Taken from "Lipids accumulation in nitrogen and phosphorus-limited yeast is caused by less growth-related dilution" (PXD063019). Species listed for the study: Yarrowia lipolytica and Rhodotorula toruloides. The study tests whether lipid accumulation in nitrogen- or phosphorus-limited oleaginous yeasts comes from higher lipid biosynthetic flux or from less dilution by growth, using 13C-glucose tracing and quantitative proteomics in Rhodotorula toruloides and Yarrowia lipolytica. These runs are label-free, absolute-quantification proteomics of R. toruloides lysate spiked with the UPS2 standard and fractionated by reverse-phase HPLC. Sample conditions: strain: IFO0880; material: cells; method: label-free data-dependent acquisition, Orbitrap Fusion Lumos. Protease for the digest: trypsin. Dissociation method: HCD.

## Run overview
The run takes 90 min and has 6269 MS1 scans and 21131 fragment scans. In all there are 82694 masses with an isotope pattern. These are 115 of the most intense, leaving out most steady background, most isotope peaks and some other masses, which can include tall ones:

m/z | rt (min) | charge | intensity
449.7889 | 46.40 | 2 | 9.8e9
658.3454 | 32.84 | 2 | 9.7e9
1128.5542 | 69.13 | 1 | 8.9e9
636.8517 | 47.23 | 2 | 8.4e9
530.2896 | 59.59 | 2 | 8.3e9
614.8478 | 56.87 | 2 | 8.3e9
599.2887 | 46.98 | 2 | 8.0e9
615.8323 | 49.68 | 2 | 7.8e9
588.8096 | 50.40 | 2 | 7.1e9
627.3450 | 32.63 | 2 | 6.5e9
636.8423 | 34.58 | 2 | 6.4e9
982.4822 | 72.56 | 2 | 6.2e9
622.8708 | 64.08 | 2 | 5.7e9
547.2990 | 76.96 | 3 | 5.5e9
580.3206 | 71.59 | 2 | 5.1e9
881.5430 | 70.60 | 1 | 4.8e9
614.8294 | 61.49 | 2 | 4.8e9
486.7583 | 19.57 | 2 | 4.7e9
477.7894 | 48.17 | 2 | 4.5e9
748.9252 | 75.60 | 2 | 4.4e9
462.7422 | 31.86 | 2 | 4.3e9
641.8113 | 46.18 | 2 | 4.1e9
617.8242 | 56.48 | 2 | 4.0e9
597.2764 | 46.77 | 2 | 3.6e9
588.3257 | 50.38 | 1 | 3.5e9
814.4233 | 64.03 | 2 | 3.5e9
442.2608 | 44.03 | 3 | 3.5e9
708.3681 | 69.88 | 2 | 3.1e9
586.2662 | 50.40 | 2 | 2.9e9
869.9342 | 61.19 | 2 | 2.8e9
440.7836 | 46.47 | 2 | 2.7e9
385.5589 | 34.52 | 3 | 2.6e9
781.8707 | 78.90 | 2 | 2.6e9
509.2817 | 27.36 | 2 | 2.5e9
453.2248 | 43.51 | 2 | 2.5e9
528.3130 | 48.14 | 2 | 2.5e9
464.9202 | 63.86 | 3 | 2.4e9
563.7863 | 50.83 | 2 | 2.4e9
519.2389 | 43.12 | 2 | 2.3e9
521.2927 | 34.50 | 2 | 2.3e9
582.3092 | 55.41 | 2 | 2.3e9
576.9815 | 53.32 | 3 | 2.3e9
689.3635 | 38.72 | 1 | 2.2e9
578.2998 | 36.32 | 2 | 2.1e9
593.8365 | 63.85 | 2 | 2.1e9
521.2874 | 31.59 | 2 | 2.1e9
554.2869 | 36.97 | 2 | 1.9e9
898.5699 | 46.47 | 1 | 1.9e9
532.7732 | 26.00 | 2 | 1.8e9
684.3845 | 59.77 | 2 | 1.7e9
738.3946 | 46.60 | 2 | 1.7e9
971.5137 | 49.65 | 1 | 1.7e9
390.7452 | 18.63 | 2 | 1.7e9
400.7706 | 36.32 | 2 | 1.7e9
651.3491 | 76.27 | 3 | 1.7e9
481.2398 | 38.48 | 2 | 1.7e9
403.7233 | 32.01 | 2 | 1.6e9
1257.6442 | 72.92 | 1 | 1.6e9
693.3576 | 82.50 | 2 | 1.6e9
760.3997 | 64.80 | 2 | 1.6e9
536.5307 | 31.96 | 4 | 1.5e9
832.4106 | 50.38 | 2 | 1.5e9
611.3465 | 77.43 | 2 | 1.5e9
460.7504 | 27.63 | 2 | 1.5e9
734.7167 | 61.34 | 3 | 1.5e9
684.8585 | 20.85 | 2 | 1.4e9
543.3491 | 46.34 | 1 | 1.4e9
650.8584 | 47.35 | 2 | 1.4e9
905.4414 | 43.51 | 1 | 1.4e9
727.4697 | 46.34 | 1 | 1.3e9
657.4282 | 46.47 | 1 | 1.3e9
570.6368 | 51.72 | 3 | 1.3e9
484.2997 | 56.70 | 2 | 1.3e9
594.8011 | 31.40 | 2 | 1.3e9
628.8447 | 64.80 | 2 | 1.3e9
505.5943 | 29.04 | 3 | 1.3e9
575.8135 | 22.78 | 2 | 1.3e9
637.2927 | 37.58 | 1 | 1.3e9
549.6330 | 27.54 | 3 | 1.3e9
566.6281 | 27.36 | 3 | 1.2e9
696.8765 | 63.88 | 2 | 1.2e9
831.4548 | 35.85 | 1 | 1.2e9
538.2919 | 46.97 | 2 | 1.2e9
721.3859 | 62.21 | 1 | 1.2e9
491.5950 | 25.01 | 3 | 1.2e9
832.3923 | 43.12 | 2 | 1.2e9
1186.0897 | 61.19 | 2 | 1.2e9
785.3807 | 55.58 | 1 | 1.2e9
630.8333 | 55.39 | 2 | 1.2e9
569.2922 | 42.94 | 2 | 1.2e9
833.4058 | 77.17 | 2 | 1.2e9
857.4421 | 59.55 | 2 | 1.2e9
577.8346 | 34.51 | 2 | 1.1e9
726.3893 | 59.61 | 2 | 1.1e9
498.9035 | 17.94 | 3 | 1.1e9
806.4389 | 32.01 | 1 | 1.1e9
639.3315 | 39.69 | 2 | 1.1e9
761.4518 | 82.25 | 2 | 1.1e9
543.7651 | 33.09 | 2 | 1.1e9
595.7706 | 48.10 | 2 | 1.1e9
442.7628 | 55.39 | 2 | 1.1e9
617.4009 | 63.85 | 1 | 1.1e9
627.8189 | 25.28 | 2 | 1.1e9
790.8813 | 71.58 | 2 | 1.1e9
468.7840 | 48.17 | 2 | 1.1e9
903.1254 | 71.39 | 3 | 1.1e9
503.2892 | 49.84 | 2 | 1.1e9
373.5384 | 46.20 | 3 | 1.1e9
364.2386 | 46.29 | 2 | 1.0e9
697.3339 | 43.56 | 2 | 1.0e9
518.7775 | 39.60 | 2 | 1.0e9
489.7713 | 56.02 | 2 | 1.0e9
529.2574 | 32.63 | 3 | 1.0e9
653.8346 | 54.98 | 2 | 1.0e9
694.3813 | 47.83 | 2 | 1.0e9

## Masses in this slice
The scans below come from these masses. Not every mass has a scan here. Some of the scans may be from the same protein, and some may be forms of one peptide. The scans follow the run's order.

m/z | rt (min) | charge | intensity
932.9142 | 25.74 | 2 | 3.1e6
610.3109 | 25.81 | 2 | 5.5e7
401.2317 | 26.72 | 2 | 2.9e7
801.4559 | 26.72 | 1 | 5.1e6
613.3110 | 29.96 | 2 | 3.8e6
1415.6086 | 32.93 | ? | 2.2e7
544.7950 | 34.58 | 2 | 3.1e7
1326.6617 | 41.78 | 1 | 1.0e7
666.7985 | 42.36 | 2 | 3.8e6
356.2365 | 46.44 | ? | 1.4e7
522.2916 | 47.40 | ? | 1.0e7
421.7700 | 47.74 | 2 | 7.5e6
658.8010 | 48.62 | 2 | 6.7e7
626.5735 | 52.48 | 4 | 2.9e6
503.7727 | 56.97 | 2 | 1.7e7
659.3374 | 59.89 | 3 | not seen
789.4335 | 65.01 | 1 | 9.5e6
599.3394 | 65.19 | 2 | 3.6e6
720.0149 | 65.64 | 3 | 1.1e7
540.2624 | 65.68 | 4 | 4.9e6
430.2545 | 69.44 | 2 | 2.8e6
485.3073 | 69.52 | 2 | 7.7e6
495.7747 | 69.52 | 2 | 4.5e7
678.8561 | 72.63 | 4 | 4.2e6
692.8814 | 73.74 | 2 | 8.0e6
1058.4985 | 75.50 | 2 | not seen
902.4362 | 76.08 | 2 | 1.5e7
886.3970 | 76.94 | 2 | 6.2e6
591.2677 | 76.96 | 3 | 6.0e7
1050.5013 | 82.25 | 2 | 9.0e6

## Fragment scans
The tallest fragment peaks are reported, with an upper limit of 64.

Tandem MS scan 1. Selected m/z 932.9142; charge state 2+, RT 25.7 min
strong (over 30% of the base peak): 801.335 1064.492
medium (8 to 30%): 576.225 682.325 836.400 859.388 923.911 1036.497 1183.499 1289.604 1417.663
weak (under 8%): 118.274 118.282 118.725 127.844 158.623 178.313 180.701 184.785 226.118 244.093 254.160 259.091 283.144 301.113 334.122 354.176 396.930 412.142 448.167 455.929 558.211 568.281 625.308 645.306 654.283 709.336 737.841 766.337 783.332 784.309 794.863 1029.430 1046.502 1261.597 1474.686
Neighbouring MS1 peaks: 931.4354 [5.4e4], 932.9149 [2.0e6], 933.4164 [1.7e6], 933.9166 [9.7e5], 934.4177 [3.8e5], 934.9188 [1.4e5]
Possible peptides:
#1 RPQGEGGPGPMPQQGGGEE (very strong)
Annotated peaks: 226.118 internal-PQ, 244.093 internal-GEG, 254.160 b2, 259.091 y2-H2O, 301.113 internal-GEGG, 334.122 y3, 354.176 internal-PQQ, 448.167 y5, 558.211 y6-H2O, 568.281 b5, 576.225 y6, 625.308 b6, 645.306 b13 2+, 682.325 b7, 709.336 b14 2+, 737.841 b15 2+, 783.332 y8-H2O, 784.309 y8-NH3, 794.863 b17 2+, 801.335 y8, 836.400 b9, 859.388 b18 2+, 923.911 precursor-H2O 2+, 1029.430 y10, 1036.497 a11, 1064.492 b11, 1183.499 y12, 1289.604 b13, 1417.663 b14, 1474.686 b15

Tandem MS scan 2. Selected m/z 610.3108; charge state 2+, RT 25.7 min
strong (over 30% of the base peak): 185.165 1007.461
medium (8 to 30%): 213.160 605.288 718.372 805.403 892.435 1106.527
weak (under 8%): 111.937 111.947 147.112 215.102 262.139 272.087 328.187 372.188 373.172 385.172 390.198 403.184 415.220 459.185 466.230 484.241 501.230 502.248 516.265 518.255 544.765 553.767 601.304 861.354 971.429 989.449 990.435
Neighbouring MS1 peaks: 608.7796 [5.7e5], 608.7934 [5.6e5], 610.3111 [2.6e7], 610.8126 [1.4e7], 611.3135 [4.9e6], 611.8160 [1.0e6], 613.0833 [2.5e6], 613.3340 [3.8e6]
Possible peptides:
#1 LVDSSISQQDK (very strong)
Annotated peaks: 147.112 y1, 185.165 a2, 213.160 b2, 215.102 internal-VD, 262.139 y2, 328.187 b3, 372.188 y3-H2O, 373.172 y3-NH3, 390.198 y3, 403.184 internal-DSSI, 415.220 b4, 459.185 internal-SQQD, 484.241 b5-H2O, 501.230 y4-NH3, 502.248 b5, 518.255 y4, 544.765 y10-H2O 2+, 553.767 y10 2+, 601.304 precursor-H2O 2+, 605.288 y5, 718.372 y6, 805.403 y7, 892.435 y8, 989.449 y9-H2O, 990.435 y9-NH3, 1007.461 y9, 1106.527 y10

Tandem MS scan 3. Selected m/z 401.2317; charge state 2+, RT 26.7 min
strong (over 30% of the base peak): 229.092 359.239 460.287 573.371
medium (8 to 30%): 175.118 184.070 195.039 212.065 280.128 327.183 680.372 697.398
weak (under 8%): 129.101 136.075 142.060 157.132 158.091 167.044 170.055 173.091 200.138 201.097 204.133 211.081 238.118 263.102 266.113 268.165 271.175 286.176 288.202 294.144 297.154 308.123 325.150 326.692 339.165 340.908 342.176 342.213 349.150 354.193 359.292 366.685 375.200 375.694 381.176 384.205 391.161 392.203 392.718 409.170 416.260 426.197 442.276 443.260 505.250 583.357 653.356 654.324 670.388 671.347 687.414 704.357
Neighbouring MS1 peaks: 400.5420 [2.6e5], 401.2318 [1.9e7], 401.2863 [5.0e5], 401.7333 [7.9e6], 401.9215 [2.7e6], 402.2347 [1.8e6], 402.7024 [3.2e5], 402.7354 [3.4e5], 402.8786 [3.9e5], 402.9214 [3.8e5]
Possible peptides:
#1 NNITAIR (strong)
Annotated peaks: 158.091 y1-NH3, 173.091 internal-TA, 175.118 y1, 201.097 a2, 211.081 b2-H2O, 212.065 b2-NH3, 229.092 b2, 268.165 internal-ITA-H2O, 271.175 y2-NH3, 286.176 internal-ITA, 288.202 y2, 325.150 b3-NH3, 342.176 b3, 342.213 y3-NH3, 359.239 y3, 392.718 precursor-NH3 2+, 426.197 b4-NH3, 442.276 y4-H2O, 443.260 y4-NH3, 460.287 y4, 573.371 y5, 670.388 y6-NH3, 687.414 y6

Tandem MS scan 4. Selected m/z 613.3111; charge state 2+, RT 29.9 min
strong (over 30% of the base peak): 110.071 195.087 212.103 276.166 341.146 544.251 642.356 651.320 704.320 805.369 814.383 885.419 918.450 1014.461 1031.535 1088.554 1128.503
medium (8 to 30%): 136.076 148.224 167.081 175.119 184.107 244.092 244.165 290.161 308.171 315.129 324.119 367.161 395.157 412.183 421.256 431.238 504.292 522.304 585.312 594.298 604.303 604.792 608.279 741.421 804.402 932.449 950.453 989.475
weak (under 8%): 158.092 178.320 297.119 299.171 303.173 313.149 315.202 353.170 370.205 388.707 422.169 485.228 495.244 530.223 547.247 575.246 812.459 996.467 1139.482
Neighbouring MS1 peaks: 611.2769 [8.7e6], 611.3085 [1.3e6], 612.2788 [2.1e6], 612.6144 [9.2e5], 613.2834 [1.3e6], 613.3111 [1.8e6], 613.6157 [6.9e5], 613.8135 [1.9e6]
Possible peptides:
#1 HGLLTPESDTR (very strong)
Annotated peaks: 110.071 imm. H, 158.092 y1-NH3, 175.119 y1, 195.087 b2, 276.166 y2, 290.161 b3-H2O, 308.171 b3, 421.256 b4, 504.292 b5-H2O, 522.304 b5, 604.303 precursor-H2O 2+, 704.320 y6, 805.369 y7, 918.450 y8, 932.449 b9-H2O, 950.453 b9, 1031.535 y9, 1088.554 y10

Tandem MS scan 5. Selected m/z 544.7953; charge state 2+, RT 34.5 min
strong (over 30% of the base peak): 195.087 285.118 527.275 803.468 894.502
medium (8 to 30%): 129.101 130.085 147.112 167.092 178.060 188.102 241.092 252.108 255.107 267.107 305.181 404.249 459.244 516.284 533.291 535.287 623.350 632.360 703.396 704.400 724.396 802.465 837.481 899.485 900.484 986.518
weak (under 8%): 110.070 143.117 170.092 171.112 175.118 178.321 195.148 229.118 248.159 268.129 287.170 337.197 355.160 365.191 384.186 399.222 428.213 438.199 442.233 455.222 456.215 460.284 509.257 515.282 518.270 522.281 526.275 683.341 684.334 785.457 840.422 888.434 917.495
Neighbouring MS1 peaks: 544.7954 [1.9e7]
Possible peptides:
#1 GHGLTYLTAR (very strong)
Annotated peaks: 110.070 imm. H, 167.092 a2, 175.118 y1, 195.087 b2, 252.108 b3, 337.197 a4, 365.191 b4, 460.284 y4, 516.284 y9 2+, 623.350 y5, 724.396 y6, 837.481 y7, 894.502 y8

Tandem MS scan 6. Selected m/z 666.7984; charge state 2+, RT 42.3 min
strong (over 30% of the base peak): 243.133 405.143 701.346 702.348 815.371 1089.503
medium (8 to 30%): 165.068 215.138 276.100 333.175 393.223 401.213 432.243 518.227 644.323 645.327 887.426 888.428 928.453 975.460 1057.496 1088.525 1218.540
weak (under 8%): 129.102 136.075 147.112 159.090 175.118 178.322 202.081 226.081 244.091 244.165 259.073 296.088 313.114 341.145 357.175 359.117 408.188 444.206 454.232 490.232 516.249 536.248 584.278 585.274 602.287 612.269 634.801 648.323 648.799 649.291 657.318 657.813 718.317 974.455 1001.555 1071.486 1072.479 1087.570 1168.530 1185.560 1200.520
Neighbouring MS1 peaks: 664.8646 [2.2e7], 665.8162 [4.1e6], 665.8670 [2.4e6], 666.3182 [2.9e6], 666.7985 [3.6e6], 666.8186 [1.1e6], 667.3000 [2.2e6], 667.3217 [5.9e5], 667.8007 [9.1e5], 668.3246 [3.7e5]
Possible peptides:
#1 M[+15.9949]QELPAMDPER (very strong)
Annotated peaks: 175.118 y1, 259.073 b2-NH3, 276.100 b2, 341.145 b3-CH4SO, 401.213 y3, 405.143 b3, 408.188 y7 2+, 454.232 b4-CH4SO, 490.232 a4, 518.227 b4, 584.278 y10-H2O 2+, 634.801 precursor-CH4SO 2+, 718.317 y6, 815.371 y7, 928.453 y8, 1057.496 y9, 1168.530 y10-NH3, 1185.560 y10
Apparently also in the isolation window: IENSWGPDVGEK, charge 2, m/z 665.82; its peaks: 147.112 y1, 243.133 b2, 333.175 y3, 357.175 b3, 432.243 y4, 444.206 b4, 644.323 y6, 701.346 y7, 887.426 y8, 974.455 y9

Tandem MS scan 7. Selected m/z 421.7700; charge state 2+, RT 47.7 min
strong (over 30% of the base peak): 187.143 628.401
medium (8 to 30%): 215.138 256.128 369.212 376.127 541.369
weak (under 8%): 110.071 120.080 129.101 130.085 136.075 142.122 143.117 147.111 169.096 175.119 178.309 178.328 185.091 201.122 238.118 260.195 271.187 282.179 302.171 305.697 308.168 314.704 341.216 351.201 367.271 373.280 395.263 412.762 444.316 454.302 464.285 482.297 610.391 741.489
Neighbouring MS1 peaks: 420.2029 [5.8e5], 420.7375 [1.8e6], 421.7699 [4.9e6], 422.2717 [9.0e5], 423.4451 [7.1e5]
Possible peptides: unidentified

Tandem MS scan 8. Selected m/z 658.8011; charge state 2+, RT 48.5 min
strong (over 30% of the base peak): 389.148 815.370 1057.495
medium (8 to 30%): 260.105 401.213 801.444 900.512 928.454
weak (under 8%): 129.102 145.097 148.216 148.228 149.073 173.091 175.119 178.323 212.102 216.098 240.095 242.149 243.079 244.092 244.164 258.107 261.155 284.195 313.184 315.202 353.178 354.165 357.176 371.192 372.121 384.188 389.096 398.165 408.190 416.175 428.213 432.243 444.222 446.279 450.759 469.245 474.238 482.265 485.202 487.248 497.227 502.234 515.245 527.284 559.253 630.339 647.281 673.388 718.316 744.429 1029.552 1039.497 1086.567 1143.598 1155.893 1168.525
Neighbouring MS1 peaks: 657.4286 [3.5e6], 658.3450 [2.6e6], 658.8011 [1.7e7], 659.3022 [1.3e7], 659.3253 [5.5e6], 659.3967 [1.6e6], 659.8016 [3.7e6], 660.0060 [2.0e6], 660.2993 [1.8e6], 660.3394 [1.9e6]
Compared with scan 6, this peptide measures about 15.99 Da lighter. The peaks in common include scan 6's y1, y3, y6, y7, y7 2+, y8 and y9. Moved by the same mass: scan 6's b2 to 260.105, b3 to 389.148, b4 to 502.234.
Possible peptides:
#1 MQELPAMDPER (very strong)
Annotated peaks: 175.119 y1, 240.095 internal-QE-H2O, 243.079 b2-NH3, 258.107 internal-QE, 260.105 b2, 353.178 internal-QEL-H2O, 371.192 internal-QEL, 372.121 b3-NH3, 384.188 y3-NH3, 389.148 b3, 401.213 y3, 408.190 y7 2+, 474.238 a4, 485.202 b4-NH3, 502.234 b4, 647.281 y5, 718.316 y6, 815.370 y7, 928.454 y8, 1057.495 y9, 1168.525 y10-NH3

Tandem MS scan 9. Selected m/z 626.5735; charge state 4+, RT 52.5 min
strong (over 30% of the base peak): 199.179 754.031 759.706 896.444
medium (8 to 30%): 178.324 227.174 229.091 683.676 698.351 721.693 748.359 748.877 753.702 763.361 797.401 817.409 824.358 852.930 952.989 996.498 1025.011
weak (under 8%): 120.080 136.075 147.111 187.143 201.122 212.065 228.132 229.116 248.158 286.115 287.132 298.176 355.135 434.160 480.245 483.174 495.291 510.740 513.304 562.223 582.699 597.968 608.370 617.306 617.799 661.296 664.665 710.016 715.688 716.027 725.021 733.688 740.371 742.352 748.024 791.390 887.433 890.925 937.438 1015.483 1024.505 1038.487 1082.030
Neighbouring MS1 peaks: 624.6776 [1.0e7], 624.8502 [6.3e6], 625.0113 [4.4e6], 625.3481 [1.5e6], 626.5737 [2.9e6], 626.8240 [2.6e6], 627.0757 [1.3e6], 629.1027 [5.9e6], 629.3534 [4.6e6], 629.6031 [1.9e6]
Possible peptides:
#1 IINNGSISAHTPRPFSAPYTMTK (very strong)
Annotated peaks: 120.080 imm. F, 136.075 imm. Y, 147.111 y1, 199.179 a2, 201.122 internal-SI, 227.174 b2, 228.132 internal-IN, 229.091 internal-NN, 248.158 y2, 286.115 internal-NNG, 480.245 y4, 597.968 y16 3+, 664.665 y18 3+, 683.676 y19 3+, 698.351 y12 2+, 721.693 y20 3+, 740.371 y6, 748.877 y13 2+, 759.706 y21 3+, 797.401 y22 3+, 817.409 y14 2+, 852.930 y15 2+, 887.433 y16-H2O 2+, 896.444 y16 2+, 952.989 y17 2+, 996.498 y18 2+, 1025.011 y19 2+, 1082.030 y20 2+

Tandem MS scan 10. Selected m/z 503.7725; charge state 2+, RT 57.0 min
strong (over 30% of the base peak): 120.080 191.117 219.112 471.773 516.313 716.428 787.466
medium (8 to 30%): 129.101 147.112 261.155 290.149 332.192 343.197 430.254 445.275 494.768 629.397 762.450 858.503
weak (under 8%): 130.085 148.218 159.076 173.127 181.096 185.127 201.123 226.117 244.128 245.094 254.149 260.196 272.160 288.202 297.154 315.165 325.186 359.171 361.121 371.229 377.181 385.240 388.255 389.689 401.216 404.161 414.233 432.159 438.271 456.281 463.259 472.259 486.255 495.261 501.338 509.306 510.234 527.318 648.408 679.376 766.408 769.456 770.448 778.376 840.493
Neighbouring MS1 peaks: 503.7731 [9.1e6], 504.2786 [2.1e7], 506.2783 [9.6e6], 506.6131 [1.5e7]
Possible peptides:
#1 M[+15.9949]PNFLQLK (very strong)
Annotated peaks: 120.080 imm. F, 129.101 y1-H2O, 130.085 y1-NH3, 147.112 y1, 181.096 b2-CH4SO, 245.094 b2, 260.196 y2, 359.171 internal-PNF, 371.229 y3-NH3, 388.255 y3, 430.254 y7 2+, 471.773 precursor-CH4SO 2+, 494.768 precursor-H2O 2+, 495.261 precursor-NH3 2+, 501.338 y4, 648.408 y5, 762.450 y6

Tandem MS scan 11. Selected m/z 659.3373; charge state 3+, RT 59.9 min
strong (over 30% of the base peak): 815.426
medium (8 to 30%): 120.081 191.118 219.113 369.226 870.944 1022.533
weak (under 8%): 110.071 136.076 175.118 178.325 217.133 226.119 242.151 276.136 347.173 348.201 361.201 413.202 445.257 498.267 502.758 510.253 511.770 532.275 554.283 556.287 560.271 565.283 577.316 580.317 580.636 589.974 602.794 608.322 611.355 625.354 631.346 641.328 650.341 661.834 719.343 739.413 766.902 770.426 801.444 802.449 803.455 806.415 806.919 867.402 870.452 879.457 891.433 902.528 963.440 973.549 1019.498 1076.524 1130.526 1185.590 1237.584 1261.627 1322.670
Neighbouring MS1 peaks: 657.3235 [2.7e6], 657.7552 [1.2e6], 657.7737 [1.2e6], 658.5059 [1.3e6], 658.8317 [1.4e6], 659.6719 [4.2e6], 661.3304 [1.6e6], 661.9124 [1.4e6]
Possible peptides:
#1 AFQPPIHYPADQIEPPR (very strong)
Annotated peaks: 110.071 imm. H, 120.081 imm. F, 136.076 imm. Y, 175.118 y1, 191.118 a2, 219.113 b2, 226.119 internal-QP, 242.151 internal-QI, 276.136 internal-FQ, 347.173 b3, 361.201 y6-H2O 2+, 369.226 y3, 445.257 internal-PPIH, 498.267 y4, 502.758 y9-H2O 2+, 511.770 y9 2+, 608.322 internal-PPIHY, 611.355 y5, 661.834 y11 2+, 739.413 y6, 766.902 y13 2+, 806.415 y14-H2O 2+, 806.919 y14-NH3 2+, 815.426 y14 2+, 870.452 y15-H2O 2+, 870.944 y15-NH3 2+, 879.457 y15 2+, 1022.533 y9, 1185.590 y10, 1237.584 b11, 1322.670 y11

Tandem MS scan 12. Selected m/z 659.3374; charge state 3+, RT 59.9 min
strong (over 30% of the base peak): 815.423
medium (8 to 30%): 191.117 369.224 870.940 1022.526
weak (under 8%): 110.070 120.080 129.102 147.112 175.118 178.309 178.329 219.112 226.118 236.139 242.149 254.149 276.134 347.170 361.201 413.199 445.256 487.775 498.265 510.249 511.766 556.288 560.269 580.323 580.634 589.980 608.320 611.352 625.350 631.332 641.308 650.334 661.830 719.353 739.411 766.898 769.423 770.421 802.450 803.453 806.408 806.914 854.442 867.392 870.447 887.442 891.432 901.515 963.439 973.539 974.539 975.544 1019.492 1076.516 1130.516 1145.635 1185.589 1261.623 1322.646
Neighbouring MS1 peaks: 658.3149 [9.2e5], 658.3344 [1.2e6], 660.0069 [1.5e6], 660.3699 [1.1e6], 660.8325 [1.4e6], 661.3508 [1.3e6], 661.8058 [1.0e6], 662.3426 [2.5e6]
Same precursor as scan 11 and at about the same time. The peaks in common include that scan's y6, y9, y9 2+, y10, y11, y11 2+, y13 2+ and y14 2+.
Possible peptides:
#1 AFQPPIHYPADQIEPPR (very strong)
Annotated peaks: 110.070 imm. H, 120.080 imm. F, 175.118 y1, 191.117 a2, 219.112 b2, 226.118 internal-QP, 242.149 internal-QI, 276.134 internal-FQ, 347.170 b3, 361.201 y6-H2O 2+, 369.224 y3, 445.256 internal-PPIH, 498.265 y4, 511.766 y9 2+, 608.320 internal-PPIHY, 611.352 y5, 661.830 y11 2+, 739.411 y6, 766.898 y13 2+, 806.408 y14-H2O 2+, 806.914 y14-NH3 2+, 815.423 y14 2+, 854.442 y7, 870.447 y15-H2O 2+, 870.940 y15-NH3 2+, 1022.526 y9, 1185.589 y10, 1322.646 y11

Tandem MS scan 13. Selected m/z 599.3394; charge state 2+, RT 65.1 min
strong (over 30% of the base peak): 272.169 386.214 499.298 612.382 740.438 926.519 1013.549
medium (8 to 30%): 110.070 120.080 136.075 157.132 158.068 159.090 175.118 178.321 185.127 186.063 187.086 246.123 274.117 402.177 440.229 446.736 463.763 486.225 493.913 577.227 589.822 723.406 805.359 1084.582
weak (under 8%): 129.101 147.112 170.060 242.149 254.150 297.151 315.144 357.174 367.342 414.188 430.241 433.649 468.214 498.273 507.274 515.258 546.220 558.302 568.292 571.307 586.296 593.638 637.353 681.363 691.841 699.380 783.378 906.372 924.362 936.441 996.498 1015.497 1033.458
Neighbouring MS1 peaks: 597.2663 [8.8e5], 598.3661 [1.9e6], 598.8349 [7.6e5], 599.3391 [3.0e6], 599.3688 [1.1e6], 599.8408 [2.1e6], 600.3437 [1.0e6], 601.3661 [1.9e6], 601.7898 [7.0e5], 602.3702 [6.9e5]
Possible peptides:
#1 LASWQLLNPR (very strong)
Annotated peaks: 157.132 a2, 159.090 imm. W, 175.118 y1, 185.127 b2, 242.149 internal-QL, 246.123 internal-SW-CO, 254.150 b3-H2O, 272.169 y2, 274.117 internal-SW, 315.144 internal-WQ, 386.214 y3, 402.177 internal-SWQ, 440.229 b4-H2O, 463.763 y7 2+, 498.273 y8-H2O 2+, 499.298 y4, 507.274 y8 2+, 515.258 internal-SWQL, 558.302 a5, 568.292 b5-H2O, 586.296 b5, 612.382 y5, 681.363 b6-H2O, 699.380 b6, 723.406 y6-NH3, 740.438 y6, 1013.549 y8, 1084.582 y9

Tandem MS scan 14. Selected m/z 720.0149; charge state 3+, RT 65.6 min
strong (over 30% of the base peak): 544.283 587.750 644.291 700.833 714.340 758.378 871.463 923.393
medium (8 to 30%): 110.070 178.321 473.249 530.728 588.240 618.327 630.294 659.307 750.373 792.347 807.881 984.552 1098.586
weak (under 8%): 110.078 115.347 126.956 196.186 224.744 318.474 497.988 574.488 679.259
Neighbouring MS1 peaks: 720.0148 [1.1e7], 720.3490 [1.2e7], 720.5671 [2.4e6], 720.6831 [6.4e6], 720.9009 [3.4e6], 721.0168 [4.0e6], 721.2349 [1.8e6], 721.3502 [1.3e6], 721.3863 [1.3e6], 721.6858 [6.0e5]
Possible peptides:
#1 REDYDLMHNILVDAPNSR (very strong)
Annotated peaks: 110.070 imm. H, 473.249 y4, 530.728 b8 2+, 544.283 y5, 587.750 b9 2+, 618.327 y11 2+, 644.291 b10 2+, 659.307 y6, 700.833 b11 2+, 714.340 precursor-NH3 3+, 750.373 b12 2+, 758.378 y7, 792.347 b6, 807.881 b13 2+, 871.463 y8, 923.393 b7, 984.552 y9, 1098.586 y10

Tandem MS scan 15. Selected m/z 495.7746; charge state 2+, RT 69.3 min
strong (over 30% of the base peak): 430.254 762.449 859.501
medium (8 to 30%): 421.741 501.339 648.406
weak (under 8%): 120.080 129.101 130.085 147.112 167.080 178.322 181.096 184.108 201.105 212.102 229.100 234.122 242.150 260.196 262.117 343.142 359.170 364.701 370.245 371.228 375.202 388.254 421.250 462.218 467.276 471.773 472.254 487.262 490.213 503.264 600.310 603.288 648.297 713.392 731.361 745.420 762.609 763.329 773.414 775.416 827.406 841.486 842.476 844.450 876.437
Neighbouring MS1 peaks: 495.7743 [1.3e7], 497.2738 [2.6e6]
Compared with scan 10, the neutral mass is about 16.00 Da lighter. Shared peaks include that scan's y1, y2, y3, y4, y5, y6 and y7 2+. Shifted by that mass: scan 10's b2 to 229.100.
Possible peptides:
#1 MPNFLQLK (very strong)
Annotated peaks: 120.080 imm. F, 129.101 y1-H2O, 130.085 y1-NH3, 147.112 y1, 184.108 internal-PN-CO, 201.105 a2, 212.102 internal-PN, 229.100 b2, 234.122 internal-NF-CO, 242.150 internal-LQ, 260.196 y2, 262.117 internal-NF, 343.142 b3, 359.170 internal-PNF, 370.245 y3-H2O, 371.228 y3-NH3, 375.202 internal-NFL, 388.254 y3, 421.741 y7-NH3 2+, 430.254 y7 2+, 462.218 a4, 472.254 internal-PNFL, 487.262 precursor-NH3 2+, 490.213 b4, 501.339 y4, 503.264 internal-NFLQ, 600.310 internal-PNFLQ, 603.288 b5, 648.406 y5, 713.392 internal-PNFLQL, 745.420 y6-NH3, 762.449 y6, 827.406 b7-NH3, 842.476 y7-NH3, 859.501 y7

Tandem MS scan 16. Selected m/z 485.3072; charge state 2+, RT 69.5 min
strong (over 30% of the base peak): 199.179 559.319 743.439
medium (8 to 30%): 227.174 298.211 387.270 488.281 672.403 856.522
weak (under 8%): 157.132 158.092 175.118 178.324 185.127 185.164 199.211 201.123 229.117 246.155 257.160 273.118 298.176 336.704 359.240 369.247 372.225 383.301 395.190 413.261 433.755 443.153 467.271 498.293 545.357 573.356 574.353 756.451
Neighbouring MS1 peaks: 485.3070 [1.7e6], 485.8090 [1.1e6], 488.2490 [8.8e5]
Possible peptides:
#1 LLALAELAR (very strong)
Annotated peaks: 157.132 internal-LA-CO, 158.092 y1-NH3, 175.118 y1, 185.127 internal-LA, 199.179 a2, 227.174 b2, 246.155 y2, 298.211 b3, 336.704 y6 2+, 359.240 y3, 369.247 internal-LALA, 372.225 y7 2+, 488.281 y4, 559.319 y5, 672.403 y6, 743.439 y7, 856.522 y8

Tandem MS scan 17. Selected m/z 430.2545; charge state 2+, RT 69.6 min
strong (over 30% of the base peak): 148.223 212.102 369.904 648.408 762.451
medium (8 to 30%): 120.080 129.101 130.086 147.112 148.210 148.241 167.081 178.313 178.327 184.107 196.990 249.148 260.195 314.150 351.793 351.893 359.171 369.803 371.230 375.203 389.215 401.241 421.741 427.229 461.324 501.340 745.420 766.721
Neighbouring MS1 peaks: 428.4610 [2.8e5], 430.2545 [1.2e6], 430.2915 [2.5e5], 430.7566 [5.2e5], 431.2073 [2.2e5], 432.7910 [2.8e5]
Relative to scan 15, the neutral mass is about 131.04 Da lighter. The peaks in common include scan 15's y1, y2, y4, y5 and y6. Moved by the same mass: that scan's b3 to 212.102 (b2 here), b4 to 359.171 (b3 here).
Possible peptides:
#1 PNFLQLK (very strong)
Annotated peaks: 120.080 imm. F, 129.101 y1-H2O, 130.086 y1-NH3, 147.112 y1, 184.107 a2, 212.102 b2, 260.195 y2, 359.171 b3, 371.230 y3-NH3, 375.203 internal-NFL, 389.215 internal-FLQ, 421.741 precursor-NH3 2+, 501.340 y4, 648.408 y5, 745.420 y6-NH3, 762.451 y6

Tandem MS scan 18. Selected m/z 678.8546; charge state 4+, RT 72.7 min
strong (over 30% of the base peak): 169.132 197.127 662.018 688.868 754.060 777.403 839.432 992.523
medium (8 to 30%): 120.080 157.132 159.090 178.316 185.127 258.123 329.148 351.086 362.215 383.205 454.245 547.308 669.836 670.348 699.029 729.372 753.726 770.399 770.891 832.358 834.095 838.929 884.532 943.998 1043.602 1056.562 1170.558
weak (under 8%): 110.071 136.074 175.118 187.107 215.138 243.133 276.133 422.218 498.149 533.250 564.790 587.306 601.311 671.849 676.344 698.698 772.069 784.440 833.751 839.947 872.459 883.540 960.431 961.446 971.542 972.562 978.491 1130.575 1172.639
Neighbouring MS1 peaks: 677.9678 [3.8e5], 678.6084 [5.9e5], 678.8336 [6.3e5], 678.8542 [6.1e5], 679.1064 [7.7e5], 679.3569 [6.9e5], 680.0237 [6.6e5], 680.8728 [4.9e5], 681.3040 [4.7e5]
Possible peptides:
#1 PVWAFQPPIHYPADQIEPPRTPR (very strong)
Annotated peaks: 110.071 imm. H, 120.080 imm. F, 136.074 imm. Y, 159.090 imm. W, 169.132 a2, 175.118 y1, 197.127 b2, 215.138 internal-IE-CO, 243.133 internal-IE, 258.123 internal-WA, 276.133 internal-FQ, 362.215 y6 2+, 383.205 b3, 454.245 b4, 533.250 internal-WAFQ, 547.308 y9 2+, 587.306 b10 2+, 601.311 b5, 662.018 y17 3+, 688.868 y12 2+, 729.372 b6, 753.726 y19 3+, 754.060 y19 3+ iso1, 770.399 y13 2+, 777.403 y20 3+, 838.929 y14 2+, 839.432 y21 3+, 872.459 y22 3+, 943.998 y16 2+, 992.523 y17 2+, 1056.562 y18 2+

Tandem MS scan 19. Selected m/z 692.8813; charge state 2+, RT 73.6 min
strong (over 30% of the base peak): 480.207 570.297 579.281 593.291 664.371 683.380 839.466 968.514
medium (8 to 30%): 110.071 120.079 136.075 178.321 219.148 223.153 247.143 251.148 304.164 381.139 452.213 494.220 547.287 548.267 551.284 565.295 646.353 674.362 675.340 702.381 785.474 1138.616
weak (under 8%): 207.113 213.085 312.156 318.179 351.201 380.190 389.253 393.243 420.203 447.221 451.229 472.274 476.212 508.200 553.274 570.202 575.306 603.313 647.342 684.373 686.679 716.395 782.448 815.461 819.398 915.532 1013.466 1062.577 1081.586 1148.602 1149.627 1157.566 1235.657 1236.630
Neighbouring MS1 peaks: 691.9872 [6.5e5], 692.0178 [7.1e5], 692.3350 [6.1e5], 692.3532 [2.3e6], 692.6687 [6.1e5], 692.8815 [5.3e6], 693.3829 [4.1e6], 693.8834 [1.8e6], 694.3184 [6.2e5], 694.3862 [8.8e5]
Possible peptides:
#1 VFGLEGVLPPNRS (very strong)
Annotated peaks: 120.079 imm. F, 219.148 a2, 247.143 b2, 304.164 b3, 318.179 internal-FGL, 447.221 internal-FGLE, 553.274 y5-NH3, 570.297 y5, 603.313 b6, 683.380 y6, 684.373 precursor-NH3 2+, 702.381 b7, 782.448 y7, 815.461 b8, 839.466 y8, 968.514 y9, 1081.586 y10, 1138.616 y11

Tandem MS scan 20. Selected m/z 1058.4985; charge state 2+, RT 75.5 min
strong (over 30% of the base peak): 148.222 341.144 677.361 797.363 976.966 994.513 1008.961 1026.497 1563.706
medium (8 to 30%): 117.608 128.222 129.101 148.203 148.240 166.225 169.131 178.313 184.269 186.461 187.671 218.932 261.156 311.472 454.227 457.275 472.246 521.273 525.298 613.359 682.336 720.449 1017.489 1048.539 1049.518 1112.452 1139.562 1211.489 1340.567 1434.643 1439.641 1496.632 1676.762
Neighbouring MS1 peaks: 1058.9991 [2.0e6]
Possible peptides:
#1 VPGGEIEDSC[+125.0477]VLDGVM[+15.9949]LNK (very strong)
Annotated peaks: 129.101 y1-H2O, 169.131 a2, 261.156 y2, 341.144 internal-PGGE, 454.227 internal-PGGEI, 457.275 y4-CH4SO, 521.273 y4, 613.359 y6-CH4SO, 677.361 y6, 682.336 b7, 797.363 b8, 976.966 y18-CH4SO 2+, 1008.961 y18 2+, 1026.497 precursor-CH4SO 2+, 1112.452 b10, 1434.643 y12, 1439.641 b13, 1496.632 b14, 1563.706 y13, 1676.762 y14

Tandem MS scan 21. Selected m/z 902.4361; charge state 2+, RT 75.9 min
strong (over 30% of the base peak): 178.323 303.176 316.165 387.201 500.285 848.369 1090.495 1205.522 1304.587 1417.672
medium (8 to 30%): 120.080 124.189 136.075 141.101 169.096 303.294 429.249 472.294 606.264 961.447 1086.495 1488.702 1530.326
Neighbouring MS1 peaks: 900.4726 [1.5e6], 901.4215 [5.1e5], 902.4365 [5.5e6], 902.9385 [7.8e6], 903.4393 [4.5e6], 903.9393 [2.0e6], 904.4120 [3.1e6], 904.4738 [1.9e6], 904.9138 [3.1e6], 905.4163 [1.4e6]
Possible peptides:
#1 APFALVDEINQGMDQR (very strong)
Annotated peaks: 120.080 imm. F, 141.101 a2, 169.096 b2, 303.176 y2, 316.165 b3, 387.201 b4, 429.249 internal-PFAL, 500.285 b5, 606.264 y5, 848.369 y7, 961.447 y8, 1090.495 y9, 1205.522 y10, 1304.587 y11, 1417.672 y12, 1488.702 y13

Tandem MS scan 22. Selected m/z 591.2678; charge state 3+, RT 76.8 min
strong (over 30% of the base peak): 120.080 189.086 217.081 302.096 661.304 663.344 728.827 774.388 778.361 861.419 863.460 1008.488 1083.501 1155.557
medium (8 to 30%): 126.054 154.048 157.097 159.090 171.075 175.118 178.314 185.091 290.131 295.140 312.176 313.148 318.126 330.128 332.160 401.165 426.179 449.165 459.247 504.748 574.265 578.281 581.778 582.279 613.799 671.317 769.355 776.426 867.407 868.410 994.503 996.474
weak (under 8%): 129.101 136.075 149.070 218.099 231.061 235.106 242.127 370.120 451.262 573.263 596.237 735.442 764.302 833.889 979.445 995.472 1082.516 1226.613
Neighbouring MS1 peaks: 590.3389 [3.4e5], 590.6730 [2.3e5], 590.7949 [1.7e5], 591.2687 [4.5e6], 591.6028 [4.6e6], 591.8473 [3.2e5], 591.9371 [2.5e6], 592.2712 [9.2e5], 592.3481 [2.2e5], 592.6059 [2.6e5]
Possible peptides:
#1 SEVDDAFFSLSDFHR (very strong)
Annotated peaks: 120.080 imm. F, 175.118 y1, 189.086 a2, 217.081 b2, 231.061 internal-DD, 235.106 internal-FS, 302.096 internal-DDA, 312.176 y2, 330.128 internal-VDD, 401.165 internal-VDDA, 449.165 internal-DDAF, 459.247 y3, 504.748 y8 2+, 578.281 y9 2+, 613.799 y10 2+, 661.304 y5, 671.317 y11 2+, 728.827 y12 2+, 764.302 b7, 769.355 y13-H2O 2+, 774.388 y6, 778.361 y13 2+, 861.419 y7, 1008.488 y8, 1155.557 y9

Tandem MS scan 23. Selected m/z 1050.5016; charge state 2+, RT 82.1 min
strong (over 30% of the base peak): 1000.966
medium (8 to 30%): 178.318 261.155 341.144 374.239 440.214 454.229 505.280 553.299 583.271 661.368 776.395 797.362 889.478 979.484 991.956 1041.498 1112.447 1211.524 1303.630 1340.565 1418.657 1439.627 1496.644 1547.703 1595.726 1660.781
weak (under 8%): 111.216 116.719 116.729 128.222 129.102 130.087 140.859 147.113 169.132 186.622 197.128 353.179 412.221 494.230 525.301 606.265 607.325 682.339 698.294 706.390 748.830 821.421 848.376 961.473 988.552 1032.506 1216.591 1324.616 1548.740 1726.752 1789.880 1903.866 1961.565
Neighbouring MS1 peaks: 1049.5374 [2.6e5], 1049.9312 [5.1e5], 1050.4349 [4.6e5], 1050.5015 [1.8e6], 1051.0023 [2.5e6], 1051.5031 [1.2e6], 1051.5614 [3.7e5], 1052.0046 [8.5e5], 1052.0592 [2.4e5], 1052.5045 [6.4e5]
Against scan 20, this peptide measures about 15.99 Da lighter. The peaks in common include scan 20's b7, b8, b10, b13, b14 and y2. Moved by the same mass: scan 20's y4 to 505.280, y6 to 661.368, y12 to 1418.657, y13 to 1547.703, y14 to 1660.781.
Possible peptides:
#1 VPGGEIEDSC[+125.0477]VLDGVMLNK (very strong)
Annotated peaks: 129.102 y1-H2O, 130.087 y1-NH3, 147.113 y1, 169.132 a2, 197.128 b2, 261.155 y2, 341.144 internal-PGGE, 374.239 y3, 440.214 b5, 454.229 internal-PGGEI, 505.280 y4, 525.301 a6, 553.299 b6, 583.271 internal-PGGEIE, 661.368 y6, 682.339 b7, 776.395 y7, 797.362 b8, 889.478 y8, 988.552 y9, 991.956 y18-H2O 2+, 1000.966 y18 2+, 1041.498 precursor-H2O 2+, 1112.447 b10, 1211.524 b11, 1216.591 y10, 1303.630 y11, 1324.616 b12, 1418.657 y12, 1439.627 b13, 1496.644 b14, 1547.703 y13, 1595.726 b15, 1660.781 y14, 1726.752 b16, 1903.866 y17

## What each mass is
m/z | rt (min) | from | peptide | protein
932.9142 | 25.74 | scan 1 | RPQGEGGPGPMPQQGGGEE | T-complex protein 1 subunit gamma (A0A2T0A4M0)
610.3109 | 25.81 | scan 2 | LVDSSISQQDK | Structural maintenance of chromosomes protein 5 (A0A0K3CDW1)
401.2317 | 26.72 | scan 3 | NNITAIR | T-complex protein 1 subunit gamma (A0A2T0A4M0)
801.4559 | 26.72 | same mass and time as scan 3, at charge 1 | NNITAIR | T-complex protein 1 subunit gamma (A0A2T0A4M0)
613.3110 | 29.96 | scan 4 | HGLLTPESDTR | BY PROTMAP: gi|472584522|gb|EMS22108.1| thiamin pyrophosphokinase-related protein [Rhodosporidium toruloides NP11] gi|647399371|emb|CDR43997.1| RHTO0S08e09120g1_1 [Rhodosporidium toruloides] (A0A0K3CBT5)
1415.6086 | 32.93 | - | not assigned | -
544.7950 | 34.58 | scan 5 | GHGLTYLTAR | BY PROTMAP: gi|342319404|gb|EGU11353.1| RNA polymerase-associated protein LEO1 [Rhodotorula glutinis ATCC 204091] (A0A0K3C793)
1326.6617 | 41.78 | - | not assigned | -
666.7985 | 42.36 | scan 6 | M[+15.9949]QELPAMDPER | BY PROTMAP: gi|342319404|gb|EGU11353.1| RNA polymerase-associated protein LEO1 [Rhodotorula glutinis ATCC 204091] (A0A0K3C793)
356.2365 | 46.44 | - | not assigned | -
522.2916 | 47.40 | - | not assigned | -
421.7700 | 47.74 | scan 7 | not assigned | -
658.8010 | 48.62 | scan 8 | MQELPAMDPER | BY PROTMAP: gi|342319404|gb|EGU11353.1| RNA polymerase-associated protein LEO1 [Rhodotorula glutinis ATCC 204091] (A0A0K3C793)
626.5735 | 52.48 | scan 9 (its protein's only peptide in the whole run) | IINNGSISAHTPRPFSAPYTMTK | FGENESH: predicted gene_6.265 protein (A0A0K3CFY3) (rests on one peptide)
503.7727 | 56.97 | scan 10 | M[+15.9949]PNFLQLK | BY PROTMAP: gi|342319404|gb|EGU11353.1| RNA polymerase-associated protein LEO1 [Rhodotorula glutinis ATCC 204091] (A0A0K3C793)
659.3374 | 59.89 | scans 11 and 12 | AFQPPIHYPADQIEPPR | BY PROTMAP: gi|472584522|gb|EMS22108.1| thiamin pyrophosphokinase-related protein [Rhodosporidium toruloides NP11] gi|647399371|emb|CDR43997.1| RHTO0S08e09120g1_1 [Rhodosporidium toruloides] (A0A0K3CBT5)
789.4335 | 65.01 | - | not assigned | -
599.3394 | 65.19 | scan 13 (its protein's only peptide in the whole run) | LASWQLLNPR | RNA helicase (A0A0K3CLZ7) (rests on one peptide)
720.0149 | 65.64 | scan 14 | REDYDLMHNILVDAPNSR | Structural maintenance of chromosomes protein 5 (A0A0K3CDW1)
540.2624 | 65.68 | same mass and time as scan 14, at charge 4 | REDYDLMHNILVDAPNSR | Structural maintenance of chromosomes protein 5 (A0A0K3CDW1)
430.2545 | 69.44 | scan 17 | PNFLQLK | BY PROTMAP: gi|342319404|gb|EGU11353.1| RNA polymerase-associated protein LEO1 [Rhodotorula glutinis ATCC 204091] (A0A0K3C793)
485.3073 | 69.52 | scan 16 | LLALAELAR | Structural maintenance of chromosomes protein 5 (A0A0K3CDW1)
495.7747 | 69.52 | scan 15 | MPNFLQLK | BY PROTMAP: gi|342319404|gb|EGU11353.1| RNA polymerase-associated protein LEO1 [Rhodotorula glutinis ATCC 204091] (A0A0K3C793)
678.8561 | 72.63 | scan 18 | PVWAFQPPIHYPADQIEPPRTPR | BY PROTMAP: gi|472584522|gb|EMS22108.1| thiamin pyrophosphokinase-related protein [Rhodosporidium toruloides NP11] gi|647399371|emb|CDR43997.1| RHTO0S08e09120g1_1 [Rhodosporidium toruloides] (A0A0K3CBT5)
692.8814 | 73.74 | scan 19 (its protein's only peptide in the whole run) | VFGLEGVLPPNRS | Protein YAE1 (A0A061B0L6) (rests on one peptide)
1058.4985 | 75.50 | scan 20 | VPGGEIEDSC[+125.0477]VLDGVM[+15.9949]LNK | T-complex protein 1 subunit gamma (A0A2T0A4M0)
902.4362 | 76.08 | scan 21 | APFALVDEINQGMDQR | Structural maintenance of chromosomes protein 5 (A0A0K3CDW1)
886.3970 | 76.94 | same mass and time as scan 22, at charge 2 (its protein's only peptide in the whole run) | SEVDDAFFSLSDFHR | Pheromone-processing carboxypeptidase KEX1 (A0A511KP58) (rests on one peptide)
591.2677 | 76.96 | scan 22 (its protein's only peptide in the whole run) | SEVDDAFFSLSDFHR | Pheromone-processing carboxypeptidase KEX1 (A0A511KP58) (rests on one peptide)
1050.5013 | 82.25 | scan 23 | VPGGEIEDSC[+125.0477]VLDGVMLNK | T-complex protein 1 subunit gamma (A0A2T0A4M0)

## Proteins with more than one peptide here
- Scans 1, 3, 20 and 23: 3 peptides of T-complex protein 1 subunit gamma (AAT19DRAFT_15715, A0A2T0A4M0). These scans cover residues 202-220, 305-311 and 524-542 of its 542 residues.
- Scans 2, 14, 16 and 21: 4 peptides of Structural maintenance of chromosomes protein 5 (FGENESH: predicted gene_5.146, A0A0K3CDW1). These scans cover residues 376-386, 591-608 and 1081-1105 of its 1185 residues.
- Scans 4, 11, 12 and 18: 3 peptides of BY PROTMAP: gi|472584522|gb|EMS22108.1| thiamin pyrophosphokinase-related protein [Rhodosporidium toruloides NP11] gi|647399371|emb|CDR43997.1| RHTO0S08e09120g1_1 [Rhodosporidium toruloides] (FGENESH: predicted gene_5.620, A0A0K3CBT5). These scans cover residues 211-233 and 541-551 of its 569 residues.
- Scans 5, 6, 8, 10, 15 and 17: 4 peptides of BY PROTMAP: gi|342319404|gb|EGU11353.1| RNA polymerase-associated protein LEO1 [Rhodotorula glutinis ATCC 204091] (FGENESH: predicted gene_1.408, A0A0K3C793). These scans cover residues 205-212, 324-333 and 385-395 of its 552 residues.